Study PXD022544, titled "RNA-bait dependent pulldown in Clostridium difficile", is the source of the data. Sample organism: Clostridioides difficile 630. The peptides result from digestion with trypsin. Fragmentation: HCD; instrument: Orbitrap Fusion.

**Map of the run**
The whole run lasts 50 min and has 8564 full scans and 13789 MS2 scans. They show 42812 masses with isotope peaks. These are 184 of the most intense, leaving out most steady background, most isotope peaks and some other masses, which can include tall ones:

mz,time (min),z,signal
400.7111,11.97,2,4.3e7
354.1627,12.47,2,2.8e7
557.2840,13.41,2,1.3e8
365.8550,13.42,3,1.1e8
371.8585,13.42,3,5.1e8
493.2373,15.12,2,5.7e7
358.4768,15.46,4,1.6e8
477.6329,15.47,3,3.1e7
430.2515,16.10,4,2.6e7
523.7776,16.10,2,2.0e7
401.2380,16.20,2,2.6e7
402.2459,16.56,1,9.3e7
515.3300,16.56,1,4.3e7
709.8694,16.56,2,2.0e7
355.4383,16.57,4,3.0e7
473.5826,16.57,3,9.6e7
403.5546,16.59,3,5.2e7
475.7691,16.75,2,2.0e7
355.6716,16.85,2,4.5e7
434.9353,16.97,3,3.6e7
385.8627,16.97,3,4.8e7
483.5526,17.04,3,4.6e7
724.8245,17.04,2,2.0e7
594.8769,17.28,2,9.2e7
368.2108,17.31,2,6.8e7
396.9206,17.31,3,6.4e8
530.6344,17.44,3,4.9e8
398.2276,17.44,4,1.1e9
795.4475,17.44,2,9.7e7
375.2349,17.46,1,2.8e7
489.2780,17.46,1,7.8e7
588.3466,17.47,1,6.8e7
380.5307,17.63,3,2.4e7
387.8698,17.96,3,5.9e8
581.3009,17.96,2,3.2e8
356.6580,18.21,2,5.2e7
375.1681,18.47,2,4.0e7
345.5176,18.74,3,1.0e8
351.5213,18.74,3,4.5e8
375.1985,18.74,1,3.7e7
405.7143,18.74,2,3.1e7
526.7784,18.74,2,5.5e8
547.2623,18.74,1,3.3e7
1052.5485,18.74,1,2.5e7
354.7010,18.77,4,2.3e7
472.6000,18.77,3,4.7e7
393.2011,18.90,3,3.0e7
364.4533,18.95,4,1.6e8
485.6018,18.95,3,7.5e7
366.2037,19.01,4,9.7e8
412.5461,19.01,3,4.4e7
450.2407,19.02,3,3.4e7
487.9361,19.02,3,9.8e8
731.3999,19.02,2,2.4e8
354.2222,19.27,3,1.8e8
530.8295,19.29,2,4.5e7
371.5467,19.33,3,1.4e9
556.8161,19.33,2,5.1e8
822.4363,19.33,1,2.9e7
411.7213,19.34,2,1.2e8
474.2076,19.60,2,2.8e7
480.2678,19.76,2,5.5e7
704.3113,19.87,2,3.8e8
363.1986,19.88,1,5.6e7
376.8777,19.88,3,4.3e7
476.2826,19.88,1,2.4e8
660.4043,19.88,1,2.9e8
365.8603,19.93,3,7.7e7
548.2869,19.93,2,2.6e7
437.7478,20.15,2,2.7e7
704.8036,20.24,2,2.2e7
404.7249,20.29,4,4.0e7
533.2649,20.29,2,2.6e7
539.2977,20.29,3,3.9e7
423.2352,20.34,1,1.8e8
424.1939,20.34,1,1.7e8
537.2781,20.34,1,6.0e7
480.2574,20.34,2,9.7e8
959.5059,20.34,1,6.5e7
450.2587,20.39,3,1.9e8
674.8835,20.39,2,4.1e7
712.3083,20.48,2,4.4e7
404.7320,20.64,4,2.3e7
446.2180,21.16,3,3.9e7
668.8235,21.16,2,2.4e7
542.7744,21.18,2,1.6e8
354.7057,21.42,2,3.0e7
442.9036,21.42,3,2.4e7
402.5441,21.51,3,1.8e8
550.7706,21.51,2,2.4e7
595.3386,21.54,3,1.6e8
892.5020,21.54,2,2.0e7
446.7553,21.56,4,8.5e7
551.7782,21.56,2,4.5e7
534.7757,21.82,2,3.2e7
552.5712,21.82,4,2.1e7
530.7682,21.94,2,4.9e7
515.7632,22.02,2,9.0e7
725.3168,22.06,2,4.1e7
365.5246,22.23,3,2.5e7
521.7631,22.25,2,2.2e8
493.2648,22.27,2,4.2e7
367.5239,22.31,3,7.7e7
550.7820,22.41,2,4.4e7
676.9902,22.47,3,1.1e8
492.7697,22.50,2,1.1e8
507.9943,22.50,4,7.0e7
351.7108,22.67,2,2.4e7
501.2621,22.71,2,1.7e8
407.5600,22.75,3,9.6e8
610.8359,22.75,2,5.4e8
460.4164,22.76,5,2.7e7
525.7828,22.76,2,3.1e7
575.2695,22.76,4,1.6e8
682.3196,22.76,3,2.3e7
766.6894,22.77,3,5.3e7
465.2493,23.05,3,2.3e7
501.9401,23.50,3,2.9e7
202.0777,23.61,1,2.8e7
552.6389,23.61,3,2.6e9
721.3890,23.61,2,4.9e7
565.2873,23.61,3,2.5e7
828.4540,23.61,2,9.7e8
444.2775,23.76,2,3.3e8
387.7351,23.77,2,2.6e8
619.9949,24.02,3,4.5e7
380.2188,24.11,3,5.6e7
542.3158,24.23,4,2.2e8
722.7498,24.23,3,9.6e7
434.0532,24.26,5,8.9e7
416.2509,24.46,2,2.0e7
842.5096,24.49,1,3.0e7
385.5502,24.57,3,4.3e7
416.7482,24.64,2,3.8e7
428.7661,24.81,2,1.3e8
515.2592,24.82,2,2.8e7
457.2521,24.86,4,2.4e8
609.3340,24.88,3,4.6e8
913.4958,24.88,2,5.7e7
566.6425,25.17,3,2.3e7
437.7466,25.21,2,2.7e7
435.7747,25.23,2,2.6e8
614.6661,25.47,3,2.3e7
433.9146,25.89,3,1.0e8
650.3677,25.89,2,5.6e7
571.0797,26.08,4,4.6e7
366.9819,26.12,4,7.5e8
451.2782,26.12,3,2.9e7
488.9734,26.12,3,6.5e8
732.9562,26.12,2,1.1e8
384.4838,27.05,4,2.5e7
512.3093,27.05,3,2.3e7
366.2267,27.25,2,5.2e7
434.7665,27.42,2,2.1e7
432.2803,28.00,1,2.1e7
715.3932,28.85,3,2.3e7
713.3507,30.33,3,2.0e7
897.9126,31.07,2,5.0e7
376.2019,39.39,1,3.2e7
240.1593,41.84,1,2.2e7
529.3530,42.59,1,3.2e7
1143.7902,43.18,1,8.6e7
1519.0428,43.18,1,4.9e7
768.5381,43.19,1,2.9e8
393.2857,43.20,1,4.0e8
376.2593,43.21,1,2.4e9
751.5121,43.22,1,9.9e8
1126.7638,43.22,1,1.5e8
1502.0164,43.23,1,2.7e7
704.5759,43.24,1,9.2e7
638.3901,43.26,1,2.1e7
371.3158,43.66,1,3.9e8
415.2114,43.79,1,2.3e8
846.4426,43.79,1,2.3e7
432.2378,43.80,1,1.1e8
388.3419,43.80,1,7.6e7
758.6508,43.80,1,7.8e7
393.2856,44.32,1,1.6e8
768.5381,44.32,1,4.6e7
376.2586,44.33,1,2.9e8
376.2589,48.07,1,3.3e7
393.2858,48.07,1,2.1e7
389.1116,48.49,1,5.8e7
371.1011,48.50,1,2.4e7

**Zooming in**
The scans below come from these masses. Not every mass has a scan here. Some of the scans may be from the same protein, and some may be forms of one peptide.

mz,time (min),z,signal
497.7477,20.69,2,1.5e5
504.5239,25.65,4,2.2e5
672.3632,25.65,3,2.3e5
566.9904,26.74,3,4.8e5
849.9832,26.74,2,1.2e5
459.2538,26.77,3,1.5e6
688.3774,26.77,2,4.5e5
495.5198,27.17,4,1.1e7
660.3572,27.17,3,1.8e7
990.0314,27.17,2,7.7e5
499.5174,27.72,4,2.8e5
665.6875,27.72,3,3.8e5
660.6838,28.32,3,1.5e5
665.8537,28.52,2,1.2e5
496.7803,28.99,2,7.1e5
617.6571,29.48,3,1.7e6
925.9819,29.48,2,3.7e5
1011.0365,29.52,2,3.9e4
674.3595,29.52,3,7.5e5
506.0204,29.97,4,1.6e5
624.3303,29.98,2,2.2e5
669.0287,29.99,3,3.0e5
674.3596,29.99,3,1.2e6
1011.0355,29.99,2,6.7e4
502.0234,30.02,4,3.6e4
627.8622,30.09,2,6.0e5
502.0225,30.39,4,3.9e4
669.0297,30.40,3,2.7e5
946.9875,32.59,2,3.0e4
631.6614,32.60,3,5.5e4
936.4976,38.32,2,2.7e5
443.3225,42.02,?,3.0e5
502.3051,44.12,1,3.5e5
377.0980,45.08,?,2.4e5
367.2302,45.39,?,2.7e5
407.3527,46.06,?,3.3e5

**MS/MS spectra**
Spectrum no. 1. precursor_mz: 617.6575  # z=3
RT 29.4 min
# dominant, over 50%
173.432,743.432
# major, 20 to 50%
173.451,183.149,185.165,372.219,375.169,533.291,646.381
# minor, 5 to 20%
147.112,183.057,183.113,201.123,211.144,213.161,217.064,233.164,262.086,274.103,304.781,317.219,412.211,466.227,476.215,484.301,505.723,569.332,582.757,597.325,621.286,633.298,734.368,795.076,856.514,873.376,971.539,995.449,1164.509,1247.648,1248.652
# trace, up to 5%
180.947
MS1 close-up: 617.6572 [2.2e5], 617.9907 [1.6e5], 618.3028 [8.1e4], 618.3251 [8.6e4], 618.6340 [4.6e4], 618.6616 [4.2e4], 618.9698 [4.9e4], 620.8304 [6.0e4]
Best match: M(+15.99)NITKFEDLPISEGIK, probability 0.99
Protein: ATP-dependent RNA helicase CshA (CD630_07610, Q189V7)
Annotated peaks: 147.11 y1; 183.11 internal-IS-H2O; 183.15 internal-LP-CO; 201.12 internal-IS; 211.14 internal-LP; 262.09 b2; 274.10 internal-SEG; 317.22 y3; 372.22 y7²⁺; 375.17 b3; 476.22 b4; 533.29 y5; 597.33 internal-PISEGI; 646.38 y6; 743.43 y7; 856.51 y8; 971.54 y9; 995.45 b8; 1247.65 y11

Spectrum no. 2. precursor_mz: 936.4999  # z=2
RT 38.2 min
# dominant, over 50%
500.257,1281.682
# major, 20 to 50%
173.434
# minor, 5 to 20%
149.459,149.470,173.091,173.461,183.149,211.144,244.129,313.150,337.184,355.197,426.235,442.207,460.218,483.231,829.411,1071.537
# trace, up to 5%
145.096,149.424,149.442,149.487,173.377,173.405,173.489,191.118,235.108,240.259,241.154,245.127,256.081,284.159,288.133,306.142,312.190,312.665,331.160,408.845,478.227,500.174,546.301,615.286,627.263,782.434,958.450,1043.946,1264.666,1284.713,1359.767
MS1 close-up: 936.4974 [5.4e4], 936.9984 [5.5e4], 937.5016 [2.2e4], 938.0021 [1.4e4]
Best match: TAAFSIPILETIDPNNR, probability 0.90; TAASFIPILETIDPNNR, probability 0.10
These differ by one swap of neighbours.
Protein: ATP-dependent RNA helicase CshA (CD630_07610, Q189V7)
Annotated peaks, taking the likeliest candidate: 145.10 a2; 173.09 b2; 183.15 internal-IP-CO; 211.14 internal-IP; 235.11 internal-FS; 244.13 b3; 288.13 internal-AFS-H2O; 306.14 internal-AFS; 460.22 b5-H2O; 478.23 b5; 483.23 y4-NH3; 500.26 y4; 615.29 y5; 829.41 y7; 958.45 y8; 1071.54 y9; 1264.67 y11-NH3; 1281.68 y11

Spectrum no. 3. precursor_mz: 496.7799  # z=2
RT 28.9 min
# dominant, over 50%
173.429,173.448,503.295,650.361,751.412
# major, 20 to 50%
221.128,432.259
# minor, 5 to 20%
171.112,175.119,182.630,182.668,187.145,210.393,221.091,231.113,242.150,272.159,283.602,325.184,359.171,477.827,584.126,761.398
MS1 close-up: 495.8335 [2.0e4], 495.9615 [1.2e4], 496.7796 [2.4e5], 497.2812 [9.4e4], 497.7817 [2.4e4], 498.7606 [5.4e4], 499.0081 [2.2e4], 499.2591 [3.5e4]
Best match: AGLTFASGLR, probability 0.99
Protein: Type IV pilus transporter system,ATP-binding (CD630_35120, Q181B0)
Annotated peaks: 171.11 internal-GL; 175.12 y1; 242.15 b3; 272.16 internal-GLT; 432.26 y4; 503.30 y5; 650.36 y6; 751.41 y7

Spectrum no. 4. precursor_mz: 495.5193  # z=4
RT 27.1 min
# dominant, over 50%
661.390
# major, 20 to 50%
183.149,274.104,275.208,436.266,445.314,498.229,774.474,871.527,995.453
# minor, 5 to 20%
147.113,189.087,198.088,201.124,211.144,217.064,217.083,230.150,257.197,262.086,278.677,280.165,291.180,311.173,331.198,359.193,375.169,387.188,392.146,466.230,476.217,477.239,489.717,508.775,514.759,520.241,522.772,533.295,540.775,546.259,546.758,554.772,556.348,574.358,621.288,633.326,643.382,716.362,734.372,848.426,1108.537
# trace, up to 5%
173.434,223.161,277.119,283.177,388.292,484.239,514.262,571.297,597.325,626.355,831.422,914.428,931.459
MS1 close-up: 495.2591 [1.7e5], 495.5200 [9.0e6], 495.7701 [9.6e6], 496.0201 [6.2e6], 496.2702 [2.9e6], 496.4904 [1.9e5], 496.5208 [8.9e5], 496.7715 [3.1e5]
Compared with scan 1, the neutral mass is about 128.10 Da heavier. The peaks in common include that scan's b2, b3, b4, b8 and y1. Shifted by that mass, divided by the ion's charge: that scan's y3 to 445.31 (y4 here), y5 to 661.39 (y6 here), y6 to 774.47 (y7 here), y7 to 871.53 (y8 here), y7²⁺ to 436.27 (y8²⁺ here).
Best match: M(+15.99)NITKFEDLPISEGIKK, probability 0.99
Protein: ATP-dependent RNA helicase CshA (CD630_07610, Q189V7)
Annotated peaks: 147.11 y1; 183.15 internal-LP-CO; 189.09 internal-SE-CO; 198.09 b2-CH4SO; 201.12 internal-IS; 211.14 internal-LP; 217.08 internal-SE; 223.16 y4²⁺; 230.15 internal-TK; 257.20 y2-H2O; 262.09 b2; 274.10 internal-SEG; 275.21 y2; 277.12 internal-FE; 278.68 y5-H2O²⁺; 291.18 y8³⁺; 311.17 b3-CH4SO; 331.20 y6²⁺; 375.17 b3; 387.19 internal-ISEG; 388.29 y3; 392.15 internal-FED; 436.27 y8²⁺; 445.31 y4; 476.22 b4; 484.24 internal-PISEG; 489.72 b8-NH3²⁺; 498.23 b8²⁺; 520.24 internal-KFED; 546.26 b9-NH3²⁺; 546.76 b9-NH3²⁺ 13C; 554.77 b9²⁺; 556.35 y5-H2O; 574.36 y5; 597.33 internal-PISEGI; 643.38 y6-H2O; 661.39 y6; 774.47 y7; 871.53 y8; 931.46 b8-CH4SO; 995.45 b8; 1108.54 b9

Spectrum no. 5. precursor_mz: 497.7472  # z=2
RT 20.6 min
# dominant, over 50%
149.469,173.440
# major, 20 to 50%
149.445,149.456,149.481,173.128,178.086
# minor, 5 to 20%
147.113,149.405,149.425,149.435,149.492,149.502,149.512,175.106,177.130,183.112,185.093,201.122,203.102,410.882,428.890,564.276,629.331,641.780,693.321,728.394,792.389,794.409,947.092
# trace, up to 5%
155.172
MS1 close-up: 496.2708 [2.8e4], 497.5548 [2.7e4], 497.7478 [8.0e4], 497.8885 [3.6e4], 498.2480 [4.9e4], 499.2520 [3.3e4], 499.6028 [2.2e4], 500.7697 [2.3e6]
Best match: TTVEEM(+15.99)IR, probability 0.75
Protein: Type IV pilus transporter system,ATP-binding (CD630_35120, Q181B0), if the peptide is right
Annotated peaks: 175.11 a2; 185.09 b2-H2O; 203.10 b2; 564.28 y4; 693.32 y5; 728.39 y6-CH4SO; 792.39 y6

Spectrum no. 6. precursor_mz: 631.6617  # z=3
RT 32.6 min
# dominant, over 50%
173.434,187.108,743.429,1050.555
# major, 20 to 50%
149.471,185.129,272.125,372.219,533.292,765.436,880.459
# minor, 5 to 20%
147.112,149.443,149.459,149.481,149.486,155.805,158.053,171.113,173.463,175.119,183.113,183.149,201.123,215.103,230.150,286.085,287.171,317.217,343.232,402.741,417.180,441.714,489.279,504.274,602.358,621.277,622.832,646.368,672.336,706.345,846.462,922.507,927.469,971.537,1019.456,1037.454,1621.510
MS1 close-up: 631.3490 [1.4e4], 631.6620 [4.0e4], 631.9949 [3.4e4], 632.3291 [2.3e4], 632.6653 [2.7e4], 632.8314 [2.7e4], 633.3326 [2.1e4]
Compared with scan 1, this peptide measures about 42.01 Da heavier. Shared peaks include that scan's y1, y3, y5, y6, y7, y7²⁺ and y9. Shifted by that mass: scan 1's b3 to 417.18, b8 to 1037.45.
Best match: (+42.01)-M(+15.99)NITKFEDLPISEGIK, probability 0.99
Protein: ATP-dependent RNA helicase CshA (CD630_07610, Q189V7)
Annotated peaks: 147.11 y1; 286.09 b2-H2O; 317.22 y3; 343.23 internal-ITK; 372.22 y7²⁺; 417.18 b3; 533.29 y5; 646.37 y6; 672.34 b11-NH3²⁺; 743.43 y7; 971.54 y9; 1019.46 b8-H2O; 1037.45 b8

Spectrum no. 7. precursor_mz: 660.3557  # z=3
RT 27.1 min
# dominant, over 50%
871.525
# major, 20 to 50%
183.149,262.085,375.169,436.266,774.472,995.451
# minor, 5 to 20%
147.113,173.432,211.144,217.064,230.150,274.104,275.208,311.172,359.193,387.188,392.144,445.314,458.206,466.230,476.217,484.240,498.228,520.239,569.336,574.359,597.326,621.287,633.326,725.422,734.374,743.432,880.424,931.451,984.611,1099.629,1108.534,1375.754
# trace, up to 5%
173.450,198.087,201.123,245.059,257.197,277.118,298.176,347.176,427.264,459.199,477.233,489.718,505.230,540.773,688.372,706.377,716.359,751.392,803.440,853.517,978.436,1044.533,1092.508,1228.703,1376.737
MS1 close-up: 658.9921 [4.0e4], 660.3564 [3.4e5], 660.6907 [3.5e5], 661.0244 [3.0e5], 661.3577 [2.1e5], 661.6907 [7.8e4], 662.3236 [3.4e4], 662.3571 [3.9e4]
The same neutral mass as scan 4, in a different charge state and at about the same time. Recurring here: that scan's b9, y1, y2, y4, y5, y7, y8 and y8²⁺.
Best match: M(+15.99)NITKFEDLPISEGIKK, probability 0.99
Protein: ATP-dependent RNA helicase CshA (CD630_07610, Q189V7)
Annotated peaks: 147.11 y1; 183.15 internal-LP-CO; 198.09 b2-CH4SO; 201.12 internal-IS; 211.14 internal-LP; 230.15 internal-TK; 245.06 b2-NH3; 257.20 y2-H2O; 262.09 b2; 274.10 internal-SEG; 275.21 y2; 277.12 internal-FE; 298.18 internal-PIS; 311.17 b3-CH4SO; 347.18 a3; 375.17 b3; 387.19 internal-ISEG; 392.14 internal-FED; 427.26 y8-H2O²⁺; 436.27 y8²⁺; 445.31 y4; 458.21 b4-H2O; 476.22 b4; 484.24 internal-PISEG; 489.72 b8-NH3²⁺; 498.23 b8²⁺; 505.23 internal-FEDL; 520.24 internal-KFED; 574.36 y5; 597.33 internal-PISEGI; 688.37 y12²⁺; 774.47 y7; 853.52 y8-H2O; 871.53 y8; 880.42 b7; 931.45 b8-CH4SO; 984.61 y9; 995.45 b8; 1044.53 b9-CH4SO; 1099.63 y10; 1108.53 b9; 1375.75 y12

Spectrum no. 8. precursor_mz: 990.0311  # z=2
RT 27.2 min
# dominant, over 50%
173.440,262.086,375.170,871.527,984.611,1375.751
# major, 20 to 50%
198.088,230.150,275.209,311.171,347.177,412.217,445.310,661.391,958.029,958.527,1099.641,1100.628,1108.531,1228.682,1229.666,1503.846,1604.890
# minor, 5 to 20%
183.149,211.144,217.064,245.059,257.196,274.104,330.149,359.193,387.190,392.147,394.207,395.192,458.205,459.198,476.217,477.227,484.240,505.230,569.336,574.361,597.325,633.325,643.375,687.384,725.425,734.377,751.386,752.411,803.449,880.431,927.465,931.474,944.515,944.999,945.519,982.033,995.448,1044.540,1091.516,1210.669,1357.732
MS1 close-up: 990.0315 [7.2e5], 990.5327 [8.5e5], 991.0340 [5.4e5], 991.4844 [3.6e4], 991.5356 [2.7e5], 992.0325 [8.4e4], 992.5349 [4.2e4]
Same neutral mass as scan 4, in a different charge state and at about the same time. The peaks in common include scan 4's b4, b8, b9, y2, y4, y5, y6 and y8.
Best match: M(+15.99)NITKFEDLPISEGIKK, probability 0.99
Protein: ATP-dependent RNA helicase CshA (CD630_07610, Q189V7)
Annotated peaks: 183.15 internal-LP-CO; 198.09 b2-CH4SO; 211.14 internal-LP; 230.15 internal-TK; 245.06 b2-NH3; 257.20 y2-H2O; 262.09 b2; 274.10 internal-SEG; 275.21 y2; 311.17 b3-CH4SO; 347.18 a3; 375.17 b3; 387.19 internal-ISEG; 392.15 internal-FED; 412.22 b4-CH4SO; 445.31 y4; 458.21 b4-H2O; 459.20 b4-NH3; 476.22 b4; 484.24 internal-PISEG; 505.23 internal-FEDL; 574.36 y5; 597.33 internal-PISEGI; 643.38 y6-H2O; 661.39 y6; 687.38 b6-CH4SO; 751.39 b6; 871.53 y8; 880.43 b7; 958.03 precursor-CH4SO²⁺; 958.53 precursor-CH4SO²⁺ 13C; 984.61 y9; 995.45 b8; 1044.54 b9-CH4SO; 1091.52 b9-NH3; 1099.64 y10; 1108.53 b9; 1210.67 y11-H2O; 1228.68 y11; 1357.73 y12-H2O; 1375.75 y12; 1503.85 y13; 1604.89 y14

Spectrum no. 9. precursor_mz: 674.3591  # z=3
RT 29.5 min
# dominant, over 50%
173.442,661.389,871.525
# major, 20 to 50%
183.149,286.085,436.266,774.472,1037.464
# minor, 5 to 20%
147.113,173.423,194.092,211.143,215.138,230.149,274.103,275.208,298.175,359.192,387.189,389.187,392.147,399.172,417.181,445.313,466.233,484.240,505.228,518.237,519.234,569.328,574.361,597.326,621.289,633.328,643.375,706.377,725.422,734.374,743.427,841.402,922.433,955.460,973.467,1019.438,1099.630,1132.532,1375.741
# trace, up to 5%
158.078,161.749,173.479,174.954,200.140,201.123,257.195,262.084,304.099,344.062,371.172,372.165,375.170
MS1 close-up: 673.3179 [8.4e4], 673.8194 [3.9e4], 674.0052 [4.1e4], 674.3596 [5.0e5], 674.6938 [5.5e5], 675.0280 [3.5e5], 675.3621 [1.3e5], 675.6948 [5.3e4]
Against scan 4, the neutral mass is about 42.01 Da heavier. The peaks in common include that scan's y1, y2, y4, y5, y6, y7, y8 and y8²⁺. Shifted by that mass, divided by the ion's charge: that scan's b2 to 304.10, b3 to 417.18, b8 to 1037.46, b8²⁺ to 519.23.
Best match: (+42.01)-M(+15.99)NITKFEDLPISEGIKK, probability 0.99
Protein: ATP-dependent RNA helicase CshA (CD630_07610, Q189V7)
Annotated peaks: 147.11 y1; 183.15 internal-LP-CO; 201.12 internal-IS; 211.14 internal-LP; 215.14 internal-IT; 230.15 internal-TK; 257.20 y2-H2O; 274.10 internal-SEG; 275.21 y2; 286.09 b2-H2O; 298.18 internal-PIS; 304.10 b2; 387.19 internal-ISEG; 389.19 a3; 392.15 internal-FED; 399.17 b3-H2O; 417.18 b3; 436.27 y8²⁺; 445.31 y4; 484.24 internal-PISEG; 505.23 internal-FEDL; 519.23 b8²⁺; 574.36 y5; 597.33 internal-PISEGI; 643.38 y6-H2O; 661.39 y6; 743.43 y13-H2O²⁺; 774.47 y7; 871.53 y8; 922.43 b7; 973.47 b8-CH4SO; 1037.46 b8; 1099.63 y10; 1132.53 b9-H2O; 1375.74 y12

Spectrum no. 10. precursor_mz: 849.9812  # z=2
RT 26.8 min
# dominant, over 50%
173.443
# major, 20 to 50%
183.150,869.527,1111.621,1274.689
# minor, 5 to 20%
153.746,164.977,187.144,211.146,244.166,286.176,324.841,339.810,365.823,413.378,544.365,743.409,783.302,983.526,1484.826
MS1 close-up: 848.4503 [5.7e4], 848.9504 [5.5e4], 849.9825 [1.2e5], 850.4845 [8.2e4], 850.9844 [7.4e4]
Best match: TLPIYGGQPIDRQIK, probability 0.90
Protein: ATP-dependent RNA helicase CshA (CD630_07610, Q189V7)
Annotated peaks: 187.14 a2; 544.37 y4; 869.53 y7; 1111.62 y10; 1274.69 y11; 1484.83 y13

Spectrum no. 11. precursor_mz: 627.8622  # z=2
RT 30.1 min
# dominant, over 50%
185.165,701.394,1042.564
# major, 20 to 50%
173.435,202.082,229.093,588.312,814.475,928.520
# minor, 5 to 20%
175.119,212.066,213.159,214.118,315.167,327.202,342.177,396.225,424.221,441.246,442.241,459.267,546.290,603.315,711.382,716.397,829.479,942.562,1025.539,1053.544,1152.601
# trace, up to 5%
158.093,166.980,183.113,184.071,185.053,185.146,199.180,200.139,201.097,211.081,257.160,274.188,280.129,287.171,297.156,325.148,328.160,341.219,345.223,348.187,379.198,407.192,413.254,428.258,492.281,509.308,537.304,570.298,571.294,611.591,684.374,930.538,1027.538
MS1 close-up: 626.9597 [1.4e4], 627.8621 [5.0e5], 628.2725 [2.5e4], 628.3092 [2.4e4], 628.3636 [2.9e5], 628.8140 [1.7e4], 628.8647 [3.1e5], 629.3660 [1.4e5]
Best match: LVNNILENAVR, probability 0.99
Protein: Type IV pilus transporter system,ATP-binding (CD630_35120, Q181B0)
Annotated peaks: 158.09 y1-NH3; 175.12 y1; 185.17 a2; 201.10 internal-NN-CO; 213.16 b2; 214.12 internal-VN; 229.09 internal-NN; 257.16 y2-NH3; 274.19 y2; 327.20 b3; 328.16 internal-VNN; 341.22 internal-NIL; 342.18 internal-NNI; 345.22 y3; 413.25 a4; 424.22 b4-NH3; 441.25 b4; 442.24 y4-NH3; 459.27 y4; 537.30 b5-NH3; 570.30 y5-H2O; 588.31 y5; 684.37 y6-NH3; 701.39 y6; 814.48 y7; 928.52 y8; 1025.54 y9-NH3; 1042.56 y9

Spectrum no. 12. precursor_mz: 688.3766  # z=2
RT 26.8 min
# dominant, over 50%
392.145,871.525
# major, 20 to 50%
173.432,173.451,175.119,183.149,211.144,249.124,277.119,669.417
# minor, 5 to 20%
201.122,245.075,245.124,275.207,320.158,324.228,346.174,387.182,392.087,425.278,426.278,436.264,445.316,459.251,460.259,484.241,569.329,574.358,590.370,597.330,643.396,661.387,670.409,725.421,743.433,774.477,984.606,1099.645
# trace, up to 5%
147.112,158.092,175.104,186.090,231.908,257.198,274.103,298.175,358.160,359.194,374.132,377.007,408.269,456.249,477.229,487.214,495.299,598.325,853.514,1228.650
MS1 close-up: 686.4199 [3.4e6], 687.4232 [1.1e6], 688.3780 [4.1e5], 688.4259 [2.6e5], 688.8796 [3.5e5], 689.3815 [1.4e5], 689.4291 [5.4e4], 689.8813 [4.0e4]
Relative to scan 7, the neutral mass is about 603.31 Da lighter. Recurring here: scan 7's y2, y4, y5, y7, y8, y8²⁺, y9 and y10. Moved by the same mass: scan 7's b7 to 277.12 (b2 here), b8 to 392.15 (b3 here).
Best match: FEDLPISEGIKK, probability 0.99
Protein: ATP-dependent RNA helicase CshA (CD630_07610, Q189V7)
Annotated peaks: 147.11 y1; 183.15 internal-LP-CO; 201.12 internal-IS; 211.14 internal-LP; 245.08 internal-ED; 249.12 a2; 257.20 y2-H2O; 274.10 internal-SEG; 275.21 y2; 277.12 b2; 298.18 internal-PIS; 324.23 internal-LPI; 358.16 internal-EDL; 374.13 b3-H2O; 392.15 b3; 436.26 y8²⁺; 445.32 y4; 484.24 internal-PISEG; 487.21 b4-H2O; 574.36 y5; 661.39 y6; 774.48 y7; 853.51 y8-H2O; 871.53 y8; 984.61 y9; 1099.65 y10

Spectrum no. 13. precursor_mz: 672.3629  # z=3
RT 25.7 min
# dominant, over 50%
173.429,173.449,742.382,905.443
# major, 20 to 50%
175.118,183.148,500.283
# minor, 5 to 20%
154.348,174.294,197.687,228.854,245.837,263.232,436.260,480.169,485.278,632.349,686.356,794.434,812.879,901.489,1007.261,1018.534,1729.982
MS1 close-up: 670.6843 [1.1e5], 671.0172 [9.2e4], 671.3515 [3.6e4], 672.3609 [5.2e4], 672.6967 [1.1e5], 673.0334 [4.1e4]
Best match: YSHGIKTLPIYGGQPIDR, probability 0.90
Protein: ATP-dependent RNA helicase CshA (CD630_07610, Q189V7)
Annotated peaks: 175.12 y1; 500.28 y4; 686.36 b6; 742.38 y7; 905.44 y8; 1018.53 y9

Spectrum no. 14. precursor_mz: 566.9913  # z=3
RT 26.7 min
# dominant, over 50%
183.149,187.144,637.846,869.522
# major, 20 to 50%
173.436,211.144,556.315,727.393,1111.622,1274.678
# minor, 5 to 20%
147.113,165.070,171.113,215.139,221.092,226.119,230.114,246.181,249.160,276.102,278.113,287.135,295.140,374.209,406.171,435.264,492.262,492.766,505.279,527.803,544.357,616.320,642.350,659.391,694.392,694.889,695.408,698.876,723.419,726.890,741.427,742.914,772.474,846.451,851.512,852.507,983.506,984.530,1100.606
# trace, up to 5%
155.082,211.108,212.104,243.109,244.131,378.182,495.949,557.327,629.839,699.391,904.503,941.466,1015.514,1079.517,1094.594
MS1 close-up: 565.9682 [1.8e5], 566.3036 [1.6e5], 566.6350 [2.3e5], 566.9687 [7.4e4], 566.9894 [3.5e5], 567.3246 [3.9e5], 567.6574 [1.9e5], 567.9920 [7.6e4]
Same neutral mass as scan 10, in a different charge state and at about the same time. Recurring here: that scan's y4, y7, y10 and y11.
Best match: TLPIYGGQPIDRQIK, probability 0.99
Protein: ATP-dependent RNA helicase CshA (CD630_07610, Q189V7)
Annotated peaks: 147.11 y1; 183.15 internal-LP-CO; 187.14 a2; 211.14 internal-LP; 215.14 b2; 221.09 internal-YG; 226.12 internal-QP; 243.11 internal-GGQ; 278.11 internal-YGG; 374.21 internal-PIY; 406.17 internal-YGGQ; 435.26 y7²⁺; 527.80 y9²⁺; 544.36 y4; 556.32 y10²⁺; 637.85 y11²⁺; 694.39 y12²⁺; 694.89 y12²⁺ 13C; 723.42 internal-PIDRQI; 742.91 y13²⁺; 772.47 y6; 851.51 y7-H2O; 869.52 y7; 1094.59 y10-NH3; 1111.62 y10; 1274.68 y11

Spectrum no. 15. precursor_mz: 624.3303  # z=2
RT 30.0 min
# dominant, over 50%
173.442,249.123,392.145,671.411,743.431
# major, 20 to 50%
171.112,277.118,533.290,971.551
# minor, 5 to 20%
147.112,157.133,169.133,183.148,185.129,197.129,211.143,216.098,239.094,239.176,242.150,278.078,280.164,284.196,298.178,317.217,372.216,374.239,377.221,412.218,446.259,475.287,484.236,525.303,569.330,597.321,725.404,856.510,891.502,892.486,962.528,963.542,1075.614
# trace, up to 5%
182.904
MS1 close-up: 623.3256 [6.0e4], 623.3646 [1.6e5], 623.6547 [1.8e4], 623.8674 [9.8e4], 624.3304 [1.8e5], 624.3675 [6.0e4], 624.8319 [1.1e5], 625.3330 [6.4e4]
Against scan 12, the neutral mass is about 128.09 Da lighter. Recurring here: that scan's b2, b3 and y1. Shifted by that mass, divided by the ion's charge: that scan's y4 to 317.22 (y3 here), y5 to 446.26 (y4 here), y6 to 533.29 (y5 here), y8 to 743.43 (y7 here), y8²⁺ to 372.22 (y7²⁺ here).
Best match: FEDLPISEGIK, probability 0.99
Protein: ATP-dependent RNA helicase CshA (CD630_07610, Q189V7)
Annotated peaks: 147.11 y1; 171.11 internal-GI; 183.15 internal-LP-CO; 211.14 internal-LP; 249.12 a2; 277.12 b2; 280.16 internal-PIS-H2O; 298.18 internal-PIS; 317.22 y3; 372.22 y7²⁺; 392.15 b3; 446.26 y4; 484.24 internal-PISEG; 533.29 y5; 597.32 internal-PISEGI; 743.43 y7; 856.51 y8

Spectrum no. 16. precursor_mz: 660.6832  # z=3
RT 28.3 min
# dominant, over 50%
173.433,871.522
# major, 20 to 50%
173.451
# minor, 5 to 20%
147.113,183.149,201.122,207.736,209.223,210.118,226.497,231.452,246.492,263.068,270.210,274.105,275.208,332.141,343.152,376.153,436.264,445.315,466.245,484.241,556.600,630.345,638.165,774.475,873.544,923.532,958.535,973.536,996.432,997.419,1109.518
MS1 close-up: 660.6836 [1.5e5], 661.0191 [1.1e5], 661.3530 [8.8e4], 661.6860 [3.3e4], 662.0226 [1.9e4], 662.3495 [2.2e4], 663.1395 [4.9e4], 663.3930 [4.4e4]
Relative to scan 4, this peptide measures about 0.98 Da heavier. Shared peaks include that scan's y1, y2, y4, y7, y8 and y8²⁺. Moved by the same mass: that scan's b2 to 263.07, b3 to 376.15, b8 to 996.43, b9 to 1109.52.
Best match: M(+15.99)N(+0.98)ITKFEDLPISEGIKK, probability 0.99
Protein: ATP-dependent RNA helicase CshA (CD630_07610, Q189V7)
Annotated peaks: 147.11 y1; 263.07 b2; 274.11 internal-SEG; 275.21 y2; 376.15 b3; 436.26 y8²⁺; 445.32 y4; 484.24 internal-PISEG; 774.48 y7; 871.52 y8; 996.43 b8; 1109.52 b9

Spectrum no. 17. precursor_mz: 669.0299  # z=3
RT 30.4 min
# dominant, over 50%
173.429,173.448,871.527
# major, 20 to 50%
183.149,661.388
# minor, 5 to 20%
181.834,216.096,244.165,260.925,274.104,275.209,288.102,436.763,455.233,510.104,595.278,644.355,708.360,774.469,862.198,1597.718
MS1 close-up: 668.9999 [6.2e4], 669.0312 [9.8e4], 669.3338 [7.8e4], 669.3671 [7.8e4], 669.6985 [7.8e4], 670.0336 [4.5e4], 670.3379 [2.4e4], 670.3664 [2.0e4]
Relative to scan 9, the neutral mass is about 15.99 Da lighter. Shared peaks include scan 9's y2, y6, y7 and y8.
Best match: (+42.01)-MNITKFEDLPISEGIKK, probability 0.90
Protein: ATP-dependent RNA helicase CshA (CD630_07610, Q189V7)
Annotated peaks: 274.10 internal-SEG; 275.21 y2; 288.10 b2; 644.36 y6-NH3; 661.39 y6; 774.47 y7; 871.53 y8

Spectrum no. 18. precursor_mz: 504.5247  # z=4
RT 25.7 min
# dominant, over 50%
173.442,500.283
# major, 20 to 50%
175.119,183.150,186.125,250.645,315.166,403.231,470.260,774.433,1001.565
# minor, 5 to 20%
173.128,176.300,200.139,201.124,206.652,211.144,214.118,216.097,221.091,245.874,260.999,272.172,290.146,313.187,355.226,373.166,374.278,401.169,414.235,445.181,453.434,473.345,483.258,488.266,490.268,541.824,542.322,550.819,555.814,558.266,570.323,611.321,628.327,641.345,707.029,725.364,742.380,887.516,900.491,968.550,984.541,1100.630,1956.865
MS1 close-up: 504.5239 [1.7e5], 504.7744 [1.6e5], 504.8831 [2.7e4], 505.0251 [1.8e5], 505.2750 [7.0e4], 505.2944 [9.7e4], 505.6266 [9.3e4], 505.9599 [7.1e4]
The same neutral mass as scan 13, at another charge and at about the same time. Shared peaks include that scan's y1, y4 and y7.
Best match: YSHGIKTLPIYGGQPIDR, probability 0.99
Protein: ATP-dependent RNA helicase CshA (CD630_07610, Q189V7)
Annotated peaks: 175.12 y1; 250.65 y4²⁺; 290.15 y2; 403.23 y3; 445.18 b4; 483.26 y4-NH3; 490.27 b9-H2O²⁺; 500.28 y4; 555.81 b10²⁺; 558.27 b5; 611.32 y5-NH3; 725.36 y7-NH3; 742.38 y7; 900.49 b8

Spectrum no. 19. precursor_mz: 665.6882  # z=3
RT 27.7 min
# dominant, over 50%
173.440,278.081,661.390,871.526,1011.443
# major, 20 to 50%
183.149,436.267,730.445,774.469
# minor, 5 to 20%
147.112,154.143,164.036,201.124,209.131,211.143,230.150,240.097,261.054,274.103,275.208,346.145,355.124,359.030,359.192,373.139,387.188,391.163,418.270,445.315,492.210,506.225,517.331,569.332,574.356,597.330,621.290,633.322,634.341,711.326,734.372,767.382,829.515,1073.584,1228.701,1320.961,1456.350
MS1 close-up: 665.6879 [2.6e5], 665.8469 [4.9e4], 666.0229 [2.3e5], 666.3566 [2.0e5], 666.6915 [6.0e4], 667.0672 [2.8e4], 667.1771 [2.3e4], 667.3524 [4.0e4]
Against scan 17, this peptide measures about 10.03 Da lighter. The peaks in common include scan 17's y2, y6, y7 and y8. Moved by the same mass: that scan's b2 to 278.08.
Best match: M(+31.99)NITKFEDLPISEGIKK, probability 0.90
Protein: ATP-dependent RNA helicase CshA (CD630_07610, Q189V7)
Annotated peaks: 147.11 y1; 183.15 internal-LP-CO; 201.12 internal-IS; 211.14 internal-LP; 230.15 internal-TK; 261.05 b2-NH3; 274.10 internal-SEG; 275.21 y2; 278.08 b2; 387.19 internal-ISEG; 391.16 b3; 436.27 y8²⁺; 445.32 y4; 492.21 b4; 506.23 b8²⁺; 574.36 y5; 661.39 y6; 767.38 b6; 774.47 y7; 871.53 y8; 1011.44 b8; 1228.70 y11

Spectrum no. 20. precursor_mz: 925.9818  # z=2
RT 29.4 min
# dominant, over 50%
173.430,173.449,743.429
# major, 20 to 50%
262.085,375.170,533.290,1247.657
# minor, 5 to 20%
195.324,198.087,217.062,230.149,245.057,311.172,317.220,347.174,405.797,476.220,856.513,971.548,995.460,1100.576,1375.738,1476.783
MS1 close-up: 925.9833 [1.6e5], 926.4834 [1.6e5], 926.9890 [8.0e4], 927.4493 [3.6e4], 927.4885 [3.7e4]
The same neutral mass as scan 1, at another charge and at about the same time. The peaks in common include scan 1's b4, b8, y3, y5, y7, y8, y9 and y11.
Best match: M(+15.99)NITKFEDLPISEGIK, probability 0.99
Protein: ATP-dependent RNA helicase CshA (CD630_07610, Q189V7)
Annotated peaks: 198.09 b2-CH4SO; 230.15 internal-TK; 245.06 b2-NH3; 262.09 b2; 311.17 b3-CH4SO; 317.22 y3; 347.17 a3; 375.17 b3; 476.22 b4; 533.29 y5; 743.43 y7; 856.51 y8; 971.55 y9; 995.46 b8; 1100.58 y10; 1247.66 y11; 1375.74 y12; 1476.78 y13

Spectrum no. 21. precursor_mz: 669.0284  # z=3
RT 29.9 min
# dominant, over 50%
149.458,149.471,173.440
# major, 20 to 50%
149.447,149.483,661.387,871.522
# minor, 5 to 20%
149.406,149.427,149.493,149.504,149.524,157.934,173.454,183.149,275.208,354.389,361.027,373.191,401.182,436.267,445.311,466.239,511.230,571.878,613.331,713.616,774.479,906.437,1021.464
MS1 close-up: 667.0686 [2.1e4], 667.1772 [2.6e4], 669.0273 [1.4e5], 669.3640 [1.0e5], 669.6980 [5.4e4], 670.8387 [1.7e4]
The same precursor as scan 17. Shared peaks include that scan's y2, y6, y7 and y8.
Best match: (+42.01)-MNITKFEDLPISEGIKK, probability 0.99
Protein: ATP-dependent RNA helicase CshA (CD630_07610, Q189V7)
Annotated peaks: 275.21 y2; 373.19 a3; 401.18 b3; 436.27 y8²⁺; 445.31 y4; 511.23 b8²⁺; 661.39 y6; 774.48 y7; 871.52 y8; 906.44 b7; 1021.46 b8

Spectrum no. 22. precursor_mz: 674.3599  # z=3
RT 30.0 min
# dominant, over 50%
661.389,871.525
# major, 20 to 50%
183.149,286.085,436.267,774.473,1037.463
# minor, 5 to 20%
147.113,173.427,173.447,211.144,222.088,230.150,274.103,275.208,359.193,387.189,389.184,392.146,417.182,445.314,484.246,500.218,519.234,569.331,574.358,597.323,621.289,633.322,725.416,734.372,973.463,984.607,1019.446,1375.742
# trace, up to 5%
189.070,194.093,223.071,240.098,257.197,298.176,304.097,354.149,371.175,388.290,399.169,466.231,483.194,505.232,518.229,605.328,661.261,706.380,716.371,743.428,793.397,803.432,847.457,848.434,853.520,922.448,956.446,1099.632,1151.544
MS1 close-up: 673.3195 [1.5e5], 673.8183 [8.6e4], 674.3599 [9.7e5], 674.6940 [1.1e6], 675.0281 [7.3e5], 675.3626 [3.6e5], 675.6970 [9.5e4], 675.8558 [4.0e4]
Same precursor as scan 9. The peaks in common include that scan's y4, y5, y6, y7, y8, y8²⁺, y10 and y12.
Best match: (+42.01)-M(+15.99)NITKFEDLPISEGIKK, probability 0.99
Protein: ATP-dependent RNA helicase CshA (CD630_07610, Q189V7)
Annotated peaks: 147.11 y1; 183.15 internal-LP-CO; 211.14 internal-LP; 230.15 internal-TK; 240.10 b2-CH4SO; 257.20 y2-H2O; 274.10 internal-SEG; 275.21 y2; 286.09 b2-H2O; 298.18 internal-PIS; 304.10 b2; 387.19 internal-ISEG; 388.29 y3; 389.18 a3; 392.15 internal-FED; 399.17 b3-H2O; 417.18 b3; 436.27 y8²⁺; 445.31 y4; 500.22 b4-H2O; 505.23 internal-FEDL; 518.23 b4; 519.23 b8²⁺; 574.36 y5; 597.32 internal-PISEGI; 661.39 y6; 774.47 y7; 793.40 b6; 853.52 y8-H2O; 871.53 y8; 973.46 b8-CH4SO; 984.61 y9; 1019.45 b8-H2O; 1037.46 b8; 1099.63 y10; 1375.74 y12

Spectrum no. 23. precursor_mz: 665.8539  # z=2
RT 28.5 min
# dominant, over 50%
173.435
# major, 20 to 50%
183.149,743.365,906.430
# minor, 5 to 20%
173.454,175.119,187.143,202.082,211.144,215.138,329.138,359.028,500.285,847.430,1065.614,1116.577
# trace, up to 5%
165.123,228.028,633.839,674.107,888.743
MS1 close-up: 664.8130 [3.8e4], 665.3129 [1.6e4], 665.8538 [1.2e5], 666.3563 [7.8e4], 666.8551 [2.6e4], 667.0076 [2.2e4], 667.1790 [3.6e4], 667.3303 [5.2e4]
Relative to scan 10, this peptide measures about 368.25 Da lighter. Shifted by that mass: scan 10's y10 to 743.37 (y7 here), y11 to 906.43 (y8 here), y13 to 1116.58 (y10 here).
Best match: TLPIYGGQ(+0.98)PIDR, probability 0.85
Protein: ATP-dependent RNA helicase CshA (CD630_07610, Q189V7)
Annotated peaks: 175.12 y1; 187.14 a2; 215.14 b2; 500.29 y4; 743.37 y7; 906.43 y8; 1116.58 y10

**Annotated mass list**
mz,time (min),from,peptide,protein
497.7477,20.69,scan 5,TTVEEM(+15.99)IR (uncertain),"Type IV pilus transporter system,ATP-binding (Q181B0), if the peptide is right"
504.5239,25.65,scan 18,YSHGIKTLPIYGGQPIDR,ATP-dependent RNA helicase CshA (Q189V7)
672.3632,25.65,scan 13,YSHGIKTLPIYGGQPIDR,ATP-dependent RNA helicase CshA (Q189V7)
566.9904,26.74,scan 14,TLPIYGGQPIDRQIK,ATP-dependent RNA helicase CshA (Q189V7)
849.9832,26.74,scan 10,TLPIYGGQPIDRQIK,ATP-dependent RNA helicase CshA (Q189V7)
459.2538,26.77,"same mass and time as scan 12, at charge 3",FEDLPISEGIKK,ATP-dependent RNA helicase CshA (Q189V7)
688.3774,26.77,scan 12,FEDLPISEGIKK,ATP-dependent RNA helicase CshA (Q189V7)
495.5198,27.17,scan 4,M(+15.99)NITKFEDLPISEGIKK,ATP-dependent RNA helicase CshA (Q189V7)
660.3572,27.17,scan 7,M(+15.99)NITKFEDLPISEGIKK,ATP-dependent RNA helicase CshA (Q189V7)
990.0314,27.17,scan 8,M(+15.99)NITKFEDLPISEGIKK,ATP-dependent RNA helicase CshA (Q189V7)
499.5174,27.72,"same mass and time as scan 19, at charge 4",M(+31.99)NITKFEDLPISEGIKK,ATP-dependent RNA helicase CshA (Q189V7)
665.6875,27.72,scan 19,M(+31.99)NITKFEDLPISEGIKK,ATP-dependent RNA helicase CshA (Q189V7)
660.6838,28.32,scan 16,M(+15.99)N(+0.98)ITKFEDLPISEGIKK,ATP-dependent RNA helicase CshA (Q189V7)
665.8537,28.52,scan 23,TLPIYGGQ(+0.98)PIDR,ATP-dependent RNA helicase CshA (Q189V7)
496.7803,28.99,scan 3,AGLTFASGLR,"Type IV pilus transporter system,ATP-binding (Q181B0)"
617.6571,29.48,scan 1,M(+15.99)NITKFEDLPISEGIK,ATP-dependent RNA helicase CshA (Q189V7)
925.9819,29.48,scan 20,M(+15.99)NITKFEDLPISEGIK,ATP-dependent RNA helicase CshA (Q189V7)
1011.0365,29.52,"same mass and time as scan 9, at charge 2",(+42.01)-M(+15.99)NITKFEDLPISEGIKK,ATP-dependent RNA helicase CshA (Q189V7)
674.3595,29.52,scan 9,(+42.01)-M(+15.99)NITKFEDLPISEGIKK,ATP-dependent RNA helicase CshA (Q189V7)
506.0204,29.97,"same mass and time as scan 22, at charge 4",(+42.01)-M(+15.99)NITKFEDLPISEGIKK,ATP-dependent RNA helicase CshA (Q189V7)
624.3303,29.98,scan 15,FEDLPISEGIK,ATP-dependent RNA helicase CshA (Q189V7)
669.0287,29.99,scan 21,(+42.01)-MNITKFEDLPISEGIKK,ATP-dependent RNA helicase CshA (Q189V7)
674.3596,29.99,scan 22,(+42.01)-M(+15.99)NITKFEDLPISEGIKK,ATP-dependent RNA helicase CshA (Q189V7)
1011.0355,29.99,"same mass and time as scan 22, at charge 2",(+42.01)-M(+15.99)NITKFEDLPISEGIKK,ATP-dependent RNA helicase CshA (Q189V7)
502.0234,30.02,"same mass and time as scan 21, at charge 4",(+42.01)-MNITKFEDLPISEGIKK,ATP-dependent RNA helicase CshA (Q189V7)
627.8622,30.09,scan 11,LVNNILENAVR,"Type IV pilus transporter system,ATP-binding (Q181B0)"
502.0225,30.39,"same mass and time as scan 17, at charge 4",(+42.01)-MNITKFEDLPISEGIKK,ATP-dependent RNA helicase CshA (Q189V7)
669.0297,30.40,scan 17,(+42.01)-MNITKFEDLPISEGIKK,ATP-dependent RNA helicase CshA (Q189V7)
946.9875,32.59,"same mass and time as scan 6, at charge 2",(+42.01)-M(+15.99)NITKFEDLPISEGIK,ATP-dependent RNA helicase CshA (Q189V7)
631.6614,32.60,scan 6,(+42.01)-M(+15.99)NITKFEDLPISEGIK,ATP-dependent RNA helicase CshA (Q189V7)
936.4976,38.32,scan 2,TAAFSIPILETIDPNNR,ATP-dependent RNA helicase CshA (Q189V7)
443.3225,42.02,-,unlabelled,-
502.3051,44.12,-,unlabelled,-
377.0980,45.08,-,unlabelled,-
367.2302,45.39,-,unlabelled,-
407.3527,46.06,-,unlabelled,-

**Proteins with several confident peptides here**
- Scans 1, 2, 4, 6, 7, 8, 9, 10, 12, 13, 14, 15, 16, 17, 18, 19, 20, 21, 22 and 23: 8 peptides of ATP-dependent RNA helicase CshA (CD630_07610, Q189V7). These scans cover residues 1-17, 55-71 and 98-118 of its 537 residues.
- Scans 3 and 11: 2 peptides of Type IV pilus transporter system,ATP-binding (CD630_35120, Q181B0). These scans cover residues 179-189 and 364-373 of its 558 residues. Scan 5 may belong here too.